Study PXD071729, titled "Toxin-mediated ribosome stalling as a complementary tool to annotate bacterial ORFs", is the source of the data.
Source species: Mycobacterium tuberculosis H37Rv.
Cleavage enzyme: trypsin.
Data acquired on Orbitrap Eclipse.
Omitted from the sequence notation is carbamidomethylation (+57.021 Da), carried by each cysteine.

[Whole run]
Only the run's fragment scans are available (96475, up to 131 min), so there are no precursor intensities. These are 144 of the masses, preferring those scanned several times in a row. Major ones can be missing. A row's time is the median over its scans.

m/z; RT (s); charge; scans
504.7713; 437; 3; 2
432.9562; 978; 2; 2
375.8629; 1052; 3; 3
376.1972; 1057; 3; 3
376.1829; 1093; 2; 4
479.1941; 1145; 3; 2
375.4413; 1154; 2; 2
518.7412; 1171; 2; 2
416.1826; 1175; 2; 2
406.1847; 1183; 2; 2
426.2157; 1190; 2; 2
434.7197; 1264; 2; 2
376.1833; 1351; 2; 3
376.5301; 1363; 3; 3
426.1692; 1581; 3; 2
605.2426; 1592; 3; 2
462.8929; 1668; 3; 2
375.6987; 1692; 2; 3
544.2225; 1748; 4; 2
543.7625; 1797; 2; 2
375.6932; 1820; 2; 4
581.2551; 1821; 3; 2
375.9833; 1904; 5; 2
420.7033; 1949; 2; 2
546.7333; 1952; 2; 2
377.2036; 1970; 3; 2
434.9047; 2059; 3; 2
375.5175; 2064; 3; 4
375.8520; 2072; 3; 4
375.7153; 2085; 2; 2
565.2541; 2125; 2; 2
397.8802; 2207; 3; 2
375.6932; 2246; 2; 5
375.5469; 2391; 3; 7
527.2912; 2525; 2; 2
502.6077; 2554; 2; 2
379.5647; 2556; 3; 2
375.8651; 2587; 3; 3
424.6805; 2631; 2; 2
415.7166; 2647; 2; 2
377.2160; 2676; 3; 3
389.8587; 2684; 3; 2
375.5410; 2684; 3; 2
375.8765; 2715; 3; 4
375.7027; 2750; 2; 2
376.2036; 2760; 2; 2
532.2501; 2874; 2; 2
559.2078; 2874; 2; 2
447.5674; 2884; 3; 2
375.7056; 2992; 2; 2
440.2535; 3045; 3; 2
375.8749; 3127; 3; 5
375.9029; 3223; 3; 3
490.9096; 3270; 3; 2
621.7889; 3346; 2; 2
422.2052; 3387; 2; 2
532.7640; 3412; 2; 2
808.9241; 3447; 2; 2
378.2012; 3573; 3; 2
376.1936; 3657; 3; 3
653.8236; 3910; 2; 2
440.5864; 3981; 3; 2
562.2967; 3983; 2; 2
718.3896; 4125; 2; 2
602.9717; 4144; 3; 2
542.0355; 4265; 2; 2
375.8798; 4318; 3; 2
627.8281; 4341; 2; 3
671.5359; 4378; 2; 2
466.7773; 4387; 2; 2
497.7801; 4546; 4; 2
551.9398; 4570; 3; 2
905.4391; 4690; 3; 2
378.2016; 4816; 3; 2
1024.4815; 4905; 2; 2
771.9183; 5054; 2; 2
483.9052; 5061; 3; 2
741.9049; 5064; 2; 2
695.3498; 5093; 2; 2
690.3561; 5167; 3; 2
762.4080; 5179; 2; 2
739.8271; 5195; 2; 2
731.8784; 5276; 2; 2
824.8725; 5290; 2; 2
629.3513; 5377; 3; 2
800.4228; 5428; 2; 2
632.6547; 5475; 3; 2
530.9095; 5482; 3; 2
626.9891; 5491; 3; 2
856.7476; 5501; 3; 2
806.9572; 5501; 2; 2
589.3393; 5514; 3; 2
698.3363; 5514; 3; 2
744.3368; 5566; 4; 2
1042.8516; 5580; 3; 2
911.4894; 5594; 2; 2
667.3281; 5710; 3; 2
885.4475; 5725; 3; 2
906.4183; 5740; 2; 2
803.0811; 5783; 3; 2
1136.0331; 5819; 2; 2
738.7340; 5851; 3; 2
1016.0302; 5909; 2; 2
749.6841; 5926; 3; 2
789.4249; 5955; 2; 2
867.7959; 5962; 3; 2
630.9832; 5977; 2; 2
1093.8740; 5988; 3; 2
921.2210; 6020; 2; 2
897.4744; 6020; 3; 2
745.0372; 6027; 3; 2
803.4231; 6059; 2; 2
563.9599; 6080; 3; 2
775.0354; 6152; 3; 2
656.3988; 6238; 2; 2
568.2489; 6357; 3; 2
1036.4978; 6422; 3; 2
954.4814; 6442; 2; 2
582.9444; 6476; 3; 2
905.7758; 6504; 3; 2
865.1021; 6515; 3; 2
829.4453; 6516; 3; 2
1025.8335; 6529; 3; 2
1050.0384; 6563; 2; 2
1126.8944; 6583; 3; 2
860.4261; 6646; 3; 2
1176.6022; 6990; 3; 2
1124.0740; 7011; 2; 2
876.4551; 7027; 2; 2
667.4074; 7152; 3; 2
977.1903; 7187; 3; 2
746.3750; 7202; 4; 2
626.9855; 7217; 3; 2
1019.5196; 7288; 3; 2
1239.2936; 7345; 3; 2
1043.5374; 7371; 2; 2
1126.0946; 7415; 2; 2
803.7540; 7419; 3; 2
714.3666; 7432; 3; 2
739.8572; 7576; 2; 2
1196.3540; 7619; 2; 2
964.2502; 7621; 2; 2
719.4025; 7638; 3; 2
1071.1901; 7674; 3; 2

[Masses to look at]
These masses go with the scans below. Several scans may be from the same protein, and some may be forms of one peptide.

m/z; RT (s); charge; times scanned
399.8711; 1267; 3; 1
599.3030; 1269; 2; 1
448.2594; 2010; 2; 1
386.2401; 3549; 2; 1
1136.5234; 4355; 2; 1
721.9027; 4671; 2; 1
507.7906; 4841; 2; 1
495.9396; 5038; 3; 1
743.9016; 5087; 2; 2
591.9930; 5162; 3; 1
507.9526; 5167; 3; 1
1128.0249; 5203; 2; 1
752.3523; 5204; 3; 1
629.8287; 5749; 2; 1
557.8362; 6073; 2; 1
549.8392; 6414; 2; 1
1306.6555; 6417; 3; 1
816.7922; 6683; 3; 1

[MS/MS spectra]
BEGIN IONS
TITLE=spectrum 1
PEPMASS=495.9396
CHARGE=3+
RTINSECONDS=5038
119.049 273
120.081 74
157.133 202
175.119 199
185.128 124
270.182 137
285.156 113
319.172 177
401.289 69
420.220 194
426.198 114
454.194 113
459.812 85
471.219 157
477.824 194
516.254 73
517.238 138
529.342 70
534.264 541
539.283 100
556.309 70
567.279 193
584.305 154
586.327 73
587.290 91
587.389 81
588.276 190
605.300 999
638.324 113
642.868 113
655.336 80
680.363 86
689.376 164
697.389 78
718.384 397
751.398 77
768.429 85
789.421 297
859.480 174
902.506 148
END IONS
Assignments:
157.133: a2+
175.119: y1+
185.128: b2+
285.156: internal NGI
319.172: y3+
420.220: y4+
454.194: b5-NH3+
471.219: b5+
516.254: y5-H2O+
517.238: y5-NH3+
534.264: y5+
556.309: a6+
567.279: b6-NH3+
584.305: b6+
587.290: y6-H2O+
588.276: y6-NH3+
605.300: y6+
680.363: b7-NH3+
697.389: b7+
718.384: y7+
751.398: b8-NH3+
768.429: b8+
789.421: y8+
902.506: y9+
Proposed peptide: LADNGILAIANTGSR - 99%
Protein: Uncharacterized protein Rv3778c (Rv3778c, P9WQ67)

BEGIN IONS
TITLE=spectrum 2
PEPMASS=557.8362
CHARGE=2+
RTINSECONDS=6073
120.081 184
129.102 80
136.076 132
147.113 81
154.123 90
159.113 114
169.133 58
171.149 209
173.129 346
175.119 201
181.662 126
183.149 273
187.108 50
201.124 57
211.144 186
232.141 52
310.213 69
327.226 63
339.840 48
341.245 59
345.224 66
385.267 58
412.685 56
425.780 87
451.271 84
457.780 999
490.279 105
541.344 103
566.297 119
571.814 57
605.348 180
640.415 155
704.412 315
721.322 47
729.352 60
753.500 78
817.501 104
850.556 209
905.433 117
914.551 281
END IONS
Assignments:
173.129: a2+
175.119: y1+
183.149: internal LP-CO
201.124: b2+
211.144: internal LP
232.141: y2+
310.213: internal PLV
345.224: y3+
425.780: y8-CH4SO++
457.780: y8++
541.344: y5-CH4SO+
605.348: y5+
640.415: y6-CH4SO+
704.412: y6+
753.500: y7-CH4SO+
817.501: y7+
850.556: y8-CH4SO+
914.551: y8+
Proposed peptide: SLPLVM(ox)LIGR - 99%
Protein: Uncharacterized protein Rv3778c (Rv3778c, P9WQ67)

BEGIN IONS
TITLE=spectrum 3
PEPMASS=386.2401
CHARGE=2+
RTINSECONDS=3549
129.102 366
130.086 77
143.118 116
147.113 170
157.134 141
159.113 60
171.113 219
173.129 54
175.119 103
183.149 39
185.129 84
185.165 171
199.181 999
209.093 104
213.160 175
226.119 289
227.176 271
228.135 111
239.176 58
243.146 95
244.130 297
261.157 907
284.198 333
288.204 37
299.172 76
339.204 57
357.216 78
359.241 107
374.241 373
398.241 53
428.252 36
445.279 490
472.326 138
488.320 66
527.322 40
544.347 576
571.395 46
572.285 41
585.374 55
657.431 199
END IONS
Assignments:
175.119: y1+
288.204: y2+
359.241: y3+
472.326: y4+
571.395: y5+
Proposed peptide: EAVLALR - 55% or DALLALR - 35% or NLVGIAGK - 5%
Another sequence also explains some of the peaks.
Protein: UDP-N-acetylenolpyruvoylglucosamine reductase (murB, P9WJL9), if the peptide is right

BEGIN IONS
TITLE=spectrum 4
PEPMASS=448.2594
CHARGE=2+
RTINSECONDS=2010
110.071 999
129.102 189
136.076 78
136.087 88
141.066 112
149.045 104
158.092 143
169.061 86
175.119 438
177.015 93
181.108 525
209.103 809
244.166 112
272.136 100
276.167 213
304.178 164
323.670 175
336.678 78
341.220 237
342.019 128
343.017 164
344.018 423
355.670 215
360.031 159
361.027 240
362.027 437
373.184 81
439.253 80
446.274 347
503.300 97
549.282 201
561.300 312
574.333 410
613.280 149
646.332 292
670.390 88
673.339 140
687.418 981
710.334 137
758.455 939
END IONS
Assignments:
110.071: immonium H
158.092: y1-NH3+
175.119: y1+
181.108: a2+
209.103: b2+
272.136: y2-NH3+
304.178: b6++
373.184: y3-NH3+
439.253: p-H2O++
503.300: y4+
574.333: y5+
670.390: y6-NH3+
687.418: y6+
758.455: y7+
Proposed peptide: HALALTNR - 99%
Protein: UDP-N-acetylenolpyruvoylglucosamine reductase (murB, P9WJL9)

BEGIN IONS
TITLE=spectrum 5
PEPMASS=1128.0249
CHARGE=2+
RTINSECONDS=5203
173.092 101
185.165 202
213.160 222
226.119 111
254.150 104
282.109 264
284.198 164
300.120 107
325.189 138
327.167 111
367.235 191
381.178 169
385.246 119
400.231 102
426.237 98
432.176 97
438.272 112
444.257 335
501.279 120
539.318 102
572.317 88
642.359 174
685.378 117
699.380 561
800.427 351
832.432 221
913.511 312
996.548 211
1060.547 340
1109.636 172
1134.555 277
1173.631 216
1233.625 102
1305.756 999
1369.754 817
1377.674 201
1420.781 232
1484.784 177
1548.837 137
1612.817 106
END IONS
Assignments:
282.109: b3-H2O+
300.120: b3+
381.178: b4-H2O+
400.231: y4+
501.279: y5+
572.317: y6+
832.432: y8+
1134.555: y11+
1233.625: y12+
1377.674: y14+
Proposed peptide: DPSVMNSFGSVSTNPYATGPAR - 90%
Protein: Uncharacterized protein Rv3778c (Rv3778c, P9WQ67)
Another precursor seems to contribute: IVATATSGADPVIM(ox)LTGPTPATR (2+, m/z 1128.60): b2+ 213.160, b3+ 284.198, b4+ 385.246, y4+ 444.257, y6+ 642.359, y7+ 699.380, y8+ 800.427, y9+ 913.511, y10+ 1060.547, y11+ 1173.631, y13+ 1369.754, y14+ 1484.784

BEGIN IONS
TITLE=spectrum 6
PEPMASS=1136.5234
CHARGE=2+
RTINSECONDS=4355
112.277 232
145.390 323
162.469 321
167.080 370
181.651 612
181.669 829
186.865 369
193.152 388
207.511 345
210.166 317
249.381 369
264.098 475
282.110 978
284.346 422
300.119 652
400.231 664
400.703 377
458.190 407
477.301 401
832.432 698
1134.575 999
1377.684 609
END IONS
Assignments:
282.110: b3-H2O+
300.119: b3+
400.231: y4+
832.432: y8+
1377.684: y14+
Proposed peptide: DPSVM(ox)NSFGSVSTNPYATGPAR selected as M+1 - 60%
Protein: Uncharacterized protein Rv3778c (Rv3778c, P9WQ67), if the peptide is right

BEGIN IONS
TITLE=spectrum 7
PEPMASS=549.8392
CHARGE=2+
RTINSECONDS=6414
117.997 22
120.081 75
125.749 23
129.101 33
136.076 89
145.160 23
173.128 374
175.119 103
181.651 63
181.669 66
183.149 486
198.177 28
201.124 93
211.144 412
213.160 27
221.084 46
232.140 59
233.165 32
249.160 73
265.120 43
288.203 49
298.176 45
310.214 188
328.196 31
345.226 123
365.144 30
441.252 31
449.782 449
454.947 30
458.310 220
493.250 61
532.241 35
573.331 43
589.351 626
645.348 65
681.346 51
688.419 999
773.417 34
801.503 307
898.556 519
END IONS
Relative to scan 2, the neutral mass is about 15.99 Da lighter. The peaks in common include scan 2's b2+, y1+, y2+ and y3+. Moved by the same mass, divided by the ion's charge: that scan's y5+ to 589.351, y6+ to 688.419, y7+ to 801.503, y8+ to 898.556, y8++ to 449.782.
Assignments:
173.128: a2+
175.119: y1+
183.149: internal LP-CO
201.124: b2+
211.144: internal LP
213.160: internal LV
232.140: y2+
298.176: b3+
310.214: internal PLV
328.196: y3-NH3+
345.226: y3+
441.252: internal PLVM
449.782: y8++
458.310: y4+
589.351: y5+
688.419: y6+
801.503: y7+
898.556: y8+
Proposed peptide: SLPLVMLIGR - 99%
Protein: Uncharacterized protein Rv3778c (Rv3778c, P9WQ67)

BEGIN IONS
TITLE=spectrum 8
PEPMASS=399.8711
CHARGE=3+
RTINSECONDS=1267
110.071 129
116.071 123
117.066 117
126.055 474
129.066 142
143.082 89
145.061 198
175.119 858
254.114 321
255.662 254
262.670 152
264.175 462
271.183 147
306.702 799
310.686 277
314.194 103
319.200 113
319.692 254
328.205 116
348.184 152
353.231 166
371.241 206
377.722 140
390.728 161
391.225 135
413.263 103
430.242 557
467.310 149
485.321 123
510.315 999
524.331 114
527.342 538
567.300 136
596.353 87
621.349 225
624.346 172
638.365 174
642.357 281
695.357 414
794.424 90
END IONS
Assignments:
110.071: immonium H
117.066: a2+
145.061: b2+
175.119: y1+
348.184: y7++
430.242: y4+
567.300: y5+
695.357: y7+
794.424: y8+
Proposed peptide: SGASTVGAHPSAR - 99%
Protein: Uncharacterized protein Rv3778c (Rv3778c, P9WQ67)

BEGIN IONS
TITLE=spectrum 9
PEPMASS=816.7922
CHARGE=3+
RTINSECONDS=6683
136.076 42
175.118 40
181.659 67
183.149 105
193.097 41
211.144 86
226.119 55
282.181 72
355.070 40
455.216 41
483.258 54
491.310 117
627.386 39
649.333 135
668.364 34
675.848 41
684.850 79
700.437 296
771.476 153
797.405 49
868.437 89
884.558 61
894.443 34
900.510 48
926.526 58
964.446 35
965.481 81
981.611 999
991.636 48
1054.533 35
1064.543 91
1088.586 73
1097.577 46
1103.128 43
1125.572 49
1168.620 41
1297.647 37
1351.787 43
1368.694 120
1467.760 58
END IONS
Assignments:
175.118: y1+
183.149: internal PL-CO
211.144: internal PL
226.119: b3-H2O+
282.181: internal PLA
483.258: b6-H2O+
491.310: y9++
649.333: b14++
675.848: b15-H2O++
684.850: b15++
700.437: y6+
771.476: y7+
884.558: y8+
981.611: y9+
1097.577: b12+
1103.128: y22++
1168.620: b13+
1297.647: b14+
1351.787: y13+
1368.694: b15+
1467.760: b16+
Proposed peptide: SGVGSLFAGAHIAEAVPLAPLTTLR - 90%
Protein: UDP-N-acetylenolpyruvoylglucosamine reductase (murB, P9WJL9)

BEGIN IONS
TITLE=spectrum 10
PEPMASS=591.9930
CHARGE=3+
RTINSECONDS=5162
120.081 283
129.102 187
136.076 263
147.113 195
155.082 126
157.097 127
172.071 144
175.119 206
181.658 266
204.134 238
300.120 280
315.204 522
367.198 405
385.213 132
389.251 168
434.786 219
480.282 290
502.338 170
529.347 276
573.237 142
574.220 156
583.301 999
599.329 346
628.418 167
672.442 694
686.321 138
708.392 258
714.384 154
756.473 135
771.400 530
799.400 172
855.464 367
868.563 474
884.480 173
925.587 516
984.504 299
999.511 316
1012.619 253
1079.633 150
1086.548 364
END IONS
Assignments:
120.081: b2-NH3++
175.119: y1+
529.347: y5+
628.418: y6+
756.473: y7+
Proposed peptide: RVITCTSAEQVVAALR - 80%
Protein: UDP-N-acetylenolpyruvoylglucosamine reductase (murB, P9WJL9), if the peptide is right

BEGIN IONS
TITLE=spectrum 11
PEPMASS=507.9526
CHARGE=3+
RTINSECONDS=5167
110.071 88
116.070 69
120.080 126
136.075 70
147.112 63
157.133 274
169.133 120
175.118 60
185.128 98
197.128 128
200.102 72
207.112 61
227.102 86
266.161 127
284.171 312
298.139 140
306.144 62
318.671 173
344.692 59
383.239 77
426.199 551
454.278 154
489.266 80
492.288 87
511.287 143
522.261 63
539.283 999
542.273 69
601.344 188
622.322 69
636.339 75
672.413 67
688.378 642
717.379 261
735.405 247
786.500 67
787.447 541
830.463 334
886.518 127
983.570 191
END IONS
Assignments:
110.071: immonium H
120.080: immonium F
147.112: y1+
169.133: internal PV-CO
197.128: internal PV
200.102: internal AQ
227.102: b2+
266.161: y2-H2O+
284.171: y2+
298.139: b3+
306.144: internal SFA
344.692: y6++
383.239: y3+
426.199: b4+
454.278: y4+
492.288: y9++
511.287: a5+
522.261: b5-NH3+
539.283: b5+
601.344: y5+
636.339: b6+
688.378: y6+
735.405: b7+
787.447: y7+
886.518: y8+
983.570: y9+
Proposed peptide: PEAQIPVVSFAVHK - 99%
Protein: Uncharacterized protein Rv3778c (Rv3778c, P9WQ67)

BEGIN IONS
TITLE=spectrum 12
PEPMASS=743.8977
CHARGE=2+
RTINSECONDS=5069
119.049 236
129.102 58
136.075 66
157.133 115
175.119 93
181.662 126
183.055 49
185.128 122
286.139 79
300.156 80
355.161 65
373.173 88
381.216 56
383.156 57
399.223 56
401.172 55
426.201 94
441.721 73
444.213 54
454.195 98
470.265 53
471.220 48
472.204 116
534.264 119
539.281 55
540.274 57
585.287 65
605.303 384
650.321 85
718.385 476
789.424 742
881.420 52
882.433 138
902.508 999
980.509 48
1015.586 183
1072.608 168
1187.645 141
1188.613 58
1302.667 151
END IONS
Relative to scan 1, the neutral mass is about 0.98 Da heavier. Shared peaks include scan 1's b2+, y1+, y5+, y6+, y7+, y8+ and y9+. Shifted by that mass: scan 1's b5+ to 472.204, b6+ to 585.287.
Assignments:
157.133: a2+
175.119: y1+
185.128: b2+
286.139: internal N(deam)GI
300.156: b3+
399.223: internal N(deam)GIL
444.213: a5+
454.195: b5-H2O+
472.204: b5+
534.264: y5+
585.287: b6+
605.303: y6+
718.385: y7+
789.424: y8+
902.508: y9+
1015.586: y10+
1072.608: y11+
1187.645: y12+
1302.667: y13+
Proposed peptide: LADN(deam)GILAIANTGSR - 99%
Protein: Uncharacterized protein Rv3778c (Rv3778c, P9WQ67)

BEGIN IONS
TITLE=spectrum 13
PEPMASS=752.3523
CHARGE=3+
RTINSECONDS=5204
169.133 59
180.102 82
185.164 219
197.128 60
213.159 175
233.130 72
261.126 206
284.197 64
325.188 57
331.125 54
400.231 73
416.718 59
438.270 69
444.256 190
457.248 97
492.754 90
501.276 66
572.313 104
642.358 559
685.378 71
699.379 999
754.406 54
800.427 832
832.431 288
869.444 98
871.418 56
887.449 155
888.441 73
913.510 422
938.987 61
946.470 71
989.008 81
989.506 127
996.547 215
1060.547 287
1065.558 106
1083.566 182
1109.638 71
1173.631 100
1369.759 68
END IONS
Same neutral mass as scan 5, in a different charge state and at about the same time. Shared peaks include that scan's y4+, y5+, y6+ and y8+.
Assignments:
400.231: y4+
416.718: y8++
501.276: y5+
572.313: y6+
832.431: y8+
946.470: y9+
Proposed peptide: DPSVMNSFGSVSTNPYATGPAR - 60%
Protein: Uncharacterized protein Rv3778c (Rv3778c, P9WQ67), if the peptide is right
Another precursor seems to contribute: IVATATSGADPVIM(ox)LTGPTPATR (3+, m/z 752.74): b2+ 213.159, b3+ 284.197, y4+ 444.256, y6+ 642.358, y7+ 699.379, y8+ 800.427, b10+ 887.449, y9+ 913.510, y10+ 1060.547, b12+ 1083.566, y11+ 1173.631

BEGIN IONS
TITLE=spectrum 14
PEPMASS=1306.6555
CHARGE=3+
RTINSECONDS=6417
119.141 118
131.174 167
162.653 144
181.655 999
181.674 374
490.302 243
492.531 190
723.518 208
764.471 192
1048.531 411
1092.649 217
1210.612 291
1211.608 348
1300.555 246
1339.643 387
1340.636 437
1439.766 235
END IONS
Assignments:
490.302: y4+
1048.531: y10+
1211.608: y11+
1339.643: y13+
1340.636: y13+ isotope
Proposed peptide: AIEQGLGGLECLSGIPGSAGATPVQNVGAYGAEVSDTITR selected as M+2 - 60%
Protein: UDP-N-acetylenolpyruvoylglucosamine reductase (murB, P9WJL9), if the peptide is right

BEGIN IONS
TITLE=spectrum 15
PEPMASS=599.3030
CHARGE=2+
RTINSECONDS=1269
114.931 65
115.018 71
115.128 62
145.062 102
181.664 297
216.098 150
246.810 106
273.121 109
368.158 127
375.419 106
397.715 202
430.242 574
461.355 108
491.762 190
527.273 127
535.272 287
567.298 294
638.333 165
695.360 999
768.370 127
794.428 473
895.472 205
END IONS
The same neutral mass as scan 8, at another charge and at about the same time. Recurring here: that scan's b2+, y4+, y5+, y7+ and y8+.
Assignments:
145.062: b2+
216.098: b3+
397.715: y8++
430.242: y4+
491.762: y10++
527.273: y11++
567.298: y5+
638.333: y6+
695.360: y7+
768.370: b9+
794.428: y8+
895.472: y9+
Proposed peptide: SGASTVGAHPSAR - 99%
Protein: Uncharacterized protein Rv3778c (Rv3778c, P9WQ67)

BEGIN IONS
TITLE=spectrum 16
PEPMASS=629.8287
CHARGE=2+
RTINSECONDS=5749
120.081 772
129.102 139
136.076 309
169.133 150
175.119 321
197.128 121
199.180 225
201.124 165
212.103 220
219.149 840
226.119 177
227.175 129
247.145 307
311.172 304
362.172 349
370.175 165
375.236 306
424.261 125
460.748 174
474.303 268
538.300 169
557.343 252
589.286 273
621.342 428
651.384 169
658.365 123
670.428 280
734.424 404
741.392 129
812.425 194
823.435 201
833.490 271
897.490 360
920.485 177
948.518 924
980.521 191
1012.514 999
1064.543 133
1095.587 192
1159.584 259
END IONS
Assignments:
120.081: immonium F
136.076: immonium Y
175.119: y1+
201.124: internal SL
219.149: a2+
247.145: b2+
311.172: y5++
362.172: b3+
375.236: y3+
474.303: y4+
557.343: y5-CH4SO+
621.342: y5+
670.428: y6-CH4SO+
734.424: y6+
833.490: y7-CH4SO+
897.490: y7+
948.518: y8-CH4SO+
1012.514: y8+
1095.587: y9-CH4SO+
1159.584: y9+
Proposed peptide: VFDYLM(ox)VSLR - 99%
Protein: Uncharacterized protein Rv3778c (Rv3778c, P9WQ67)
Another precursor seems to contribute: ILPNVITASGPGDLYTVR (3+, m/z 629.35): b2+ 227.175, y4+ 538.300, y5+ 651.384, y7+ 823.435, y8+ 920.485, y10+ 1064.543

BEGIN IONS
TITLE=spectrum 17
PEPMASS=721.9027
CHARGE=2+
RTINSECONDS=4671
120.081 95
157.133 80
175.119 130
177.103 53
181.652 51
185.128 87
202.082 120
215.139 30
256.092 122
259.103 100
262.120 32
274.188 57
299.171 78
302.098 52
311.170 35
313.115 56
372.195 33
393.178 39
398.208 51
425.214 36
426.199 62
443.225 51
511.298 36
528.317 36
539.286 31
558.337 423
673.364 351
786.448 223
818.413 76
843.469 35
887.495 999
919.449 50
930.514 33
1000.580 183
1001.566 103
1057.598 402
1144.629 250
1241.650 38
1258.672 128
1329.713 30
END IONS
Assignments:
157.133: a2+
175.119: y1+
185.128: b2+
202.082: internal NS
215.139: internal IT
259.103: internal NSG
274.188: y2+
299.171: b3+
425.214: b5-H2O+
426.199: b5-NH3+
443.225: b5+
539.286: b6-NH3+
558.337: y5+
673.364: y6+
786.448: y7+
887.495: y8+
1000.580: y9+
1057.598: y10+
1144.629: y11+
1241.650: y12-NH3+
1258.672: y12+
1329.713: y13+
Proposed peptide: LANSGITIDGNLVR - 99%
Protein: UDP-N-acetylenolpyruvoylglucosamine reductase (murB, P9WJL9)

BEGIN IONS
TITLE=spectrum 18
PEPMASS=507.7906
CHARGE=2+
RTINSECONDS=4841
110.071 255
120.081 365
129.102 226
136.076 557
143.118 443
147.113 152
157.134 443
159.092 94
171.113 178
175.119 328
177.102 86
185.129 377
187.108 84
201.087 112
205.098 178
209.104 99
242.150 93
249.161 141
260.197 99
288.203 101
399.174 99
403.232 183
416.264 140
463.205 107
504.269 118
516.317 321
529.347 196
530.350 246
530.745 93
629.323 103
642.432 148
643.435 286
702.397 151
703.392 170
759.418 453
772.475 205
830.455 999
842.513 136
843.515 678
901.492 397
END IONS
Assignments:
157.134: a2+
159.092: immonium W
175.119: y1+
185.129: b2+
403.232: y3+
516.317: y4+
702.397: y5+
759.418: y6+
830.455: y7+
901.492: y8+
Proposed peptide: LAAGWLVER - 99%
Protein: UDP-N-acetylenolpyruvoylglucosamine reductase (murB, P9WJL9)
Another precursor seems to contribute: AVAELLAVAR (2+, m/z 506.81): b2+ 171.113, b3+ 242.150, y4+ 416.264, y5+ 529.347, y6+ 642.432, y8+ 842.513

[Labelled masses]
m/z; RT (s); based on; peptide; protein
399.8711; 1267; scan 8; SGASTVGAHPSAR; Rv3778c
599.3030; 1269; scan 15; SGASTVGAHPSAR; Rv3778c
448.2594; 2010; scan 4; HALALTNR; murB
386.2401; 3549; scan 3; EAVLALR (uncertain); murB, if the peptide is right
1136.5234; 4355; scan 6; DPSVM(ox)NSFGSVSTNPYATGPAR selected as M+1 (uncertain); Rv3778c, if the peptide is right
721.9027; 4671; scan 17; LANSGITIDGNLVR; murB
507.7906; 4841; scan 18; LAAGWLVER; murB
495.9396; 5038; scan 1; LADNGILAIANTGSR; Rv3778c
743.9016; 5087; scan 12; LADN(deam)GILAIANTGSR; Rv3778c
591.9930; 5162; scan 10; RVITCTSAEQVVAALR (uncertain); murB, if the peptide is right
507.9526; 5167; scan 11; PEAQIPVVSFAVHK; Rv3778c
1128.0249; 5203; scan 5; DPSVMNSFGSVSTNPYATGPAR; Rv3778c
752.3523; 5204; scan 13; DPSVMNSFGSVSTNPYATGPAR (uncertain); Rv3778c, if the peptide is right
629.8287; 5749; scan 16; VFDYLM(ox)VSLR; Rv3778c
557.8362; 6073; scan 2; SLPLVM(ox)LIGR; Rv3778c
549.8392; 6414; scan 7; SLPLVMLIGR; Rv3778c
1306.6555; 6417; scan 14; AIEQGLGGLECLSGIPGSAGATPVQNVGAYGAEVSDTITR selected as M+2 (uncertain); murB, if the peptide is right
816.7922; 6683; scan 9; SGVGSLFAGAHIAEAVPLAPLTTLR; murB

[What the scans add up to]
- Scans 1, 2, 5, 7, 8, 11, 12, 15 and 16: 6 peptides of Uncharacterized protein Rv3778c (Rv3778c, P9WQ67). These scans cover residues 45-57, 232-253, 303-336 and 346-360 of its 398 residues. Scans 6 and 13 may belong here too.
- Scans 4, 9, 17 and 18: 4 peptides of UDP-N-acetylenolpyruvoylglucosamine reductase (murB, P9WJL9). These scans cover residues 4-28, 86-99, 295-303 and 324-331 of its 369 residues. Scans 3, 10 and 14 may belong here too.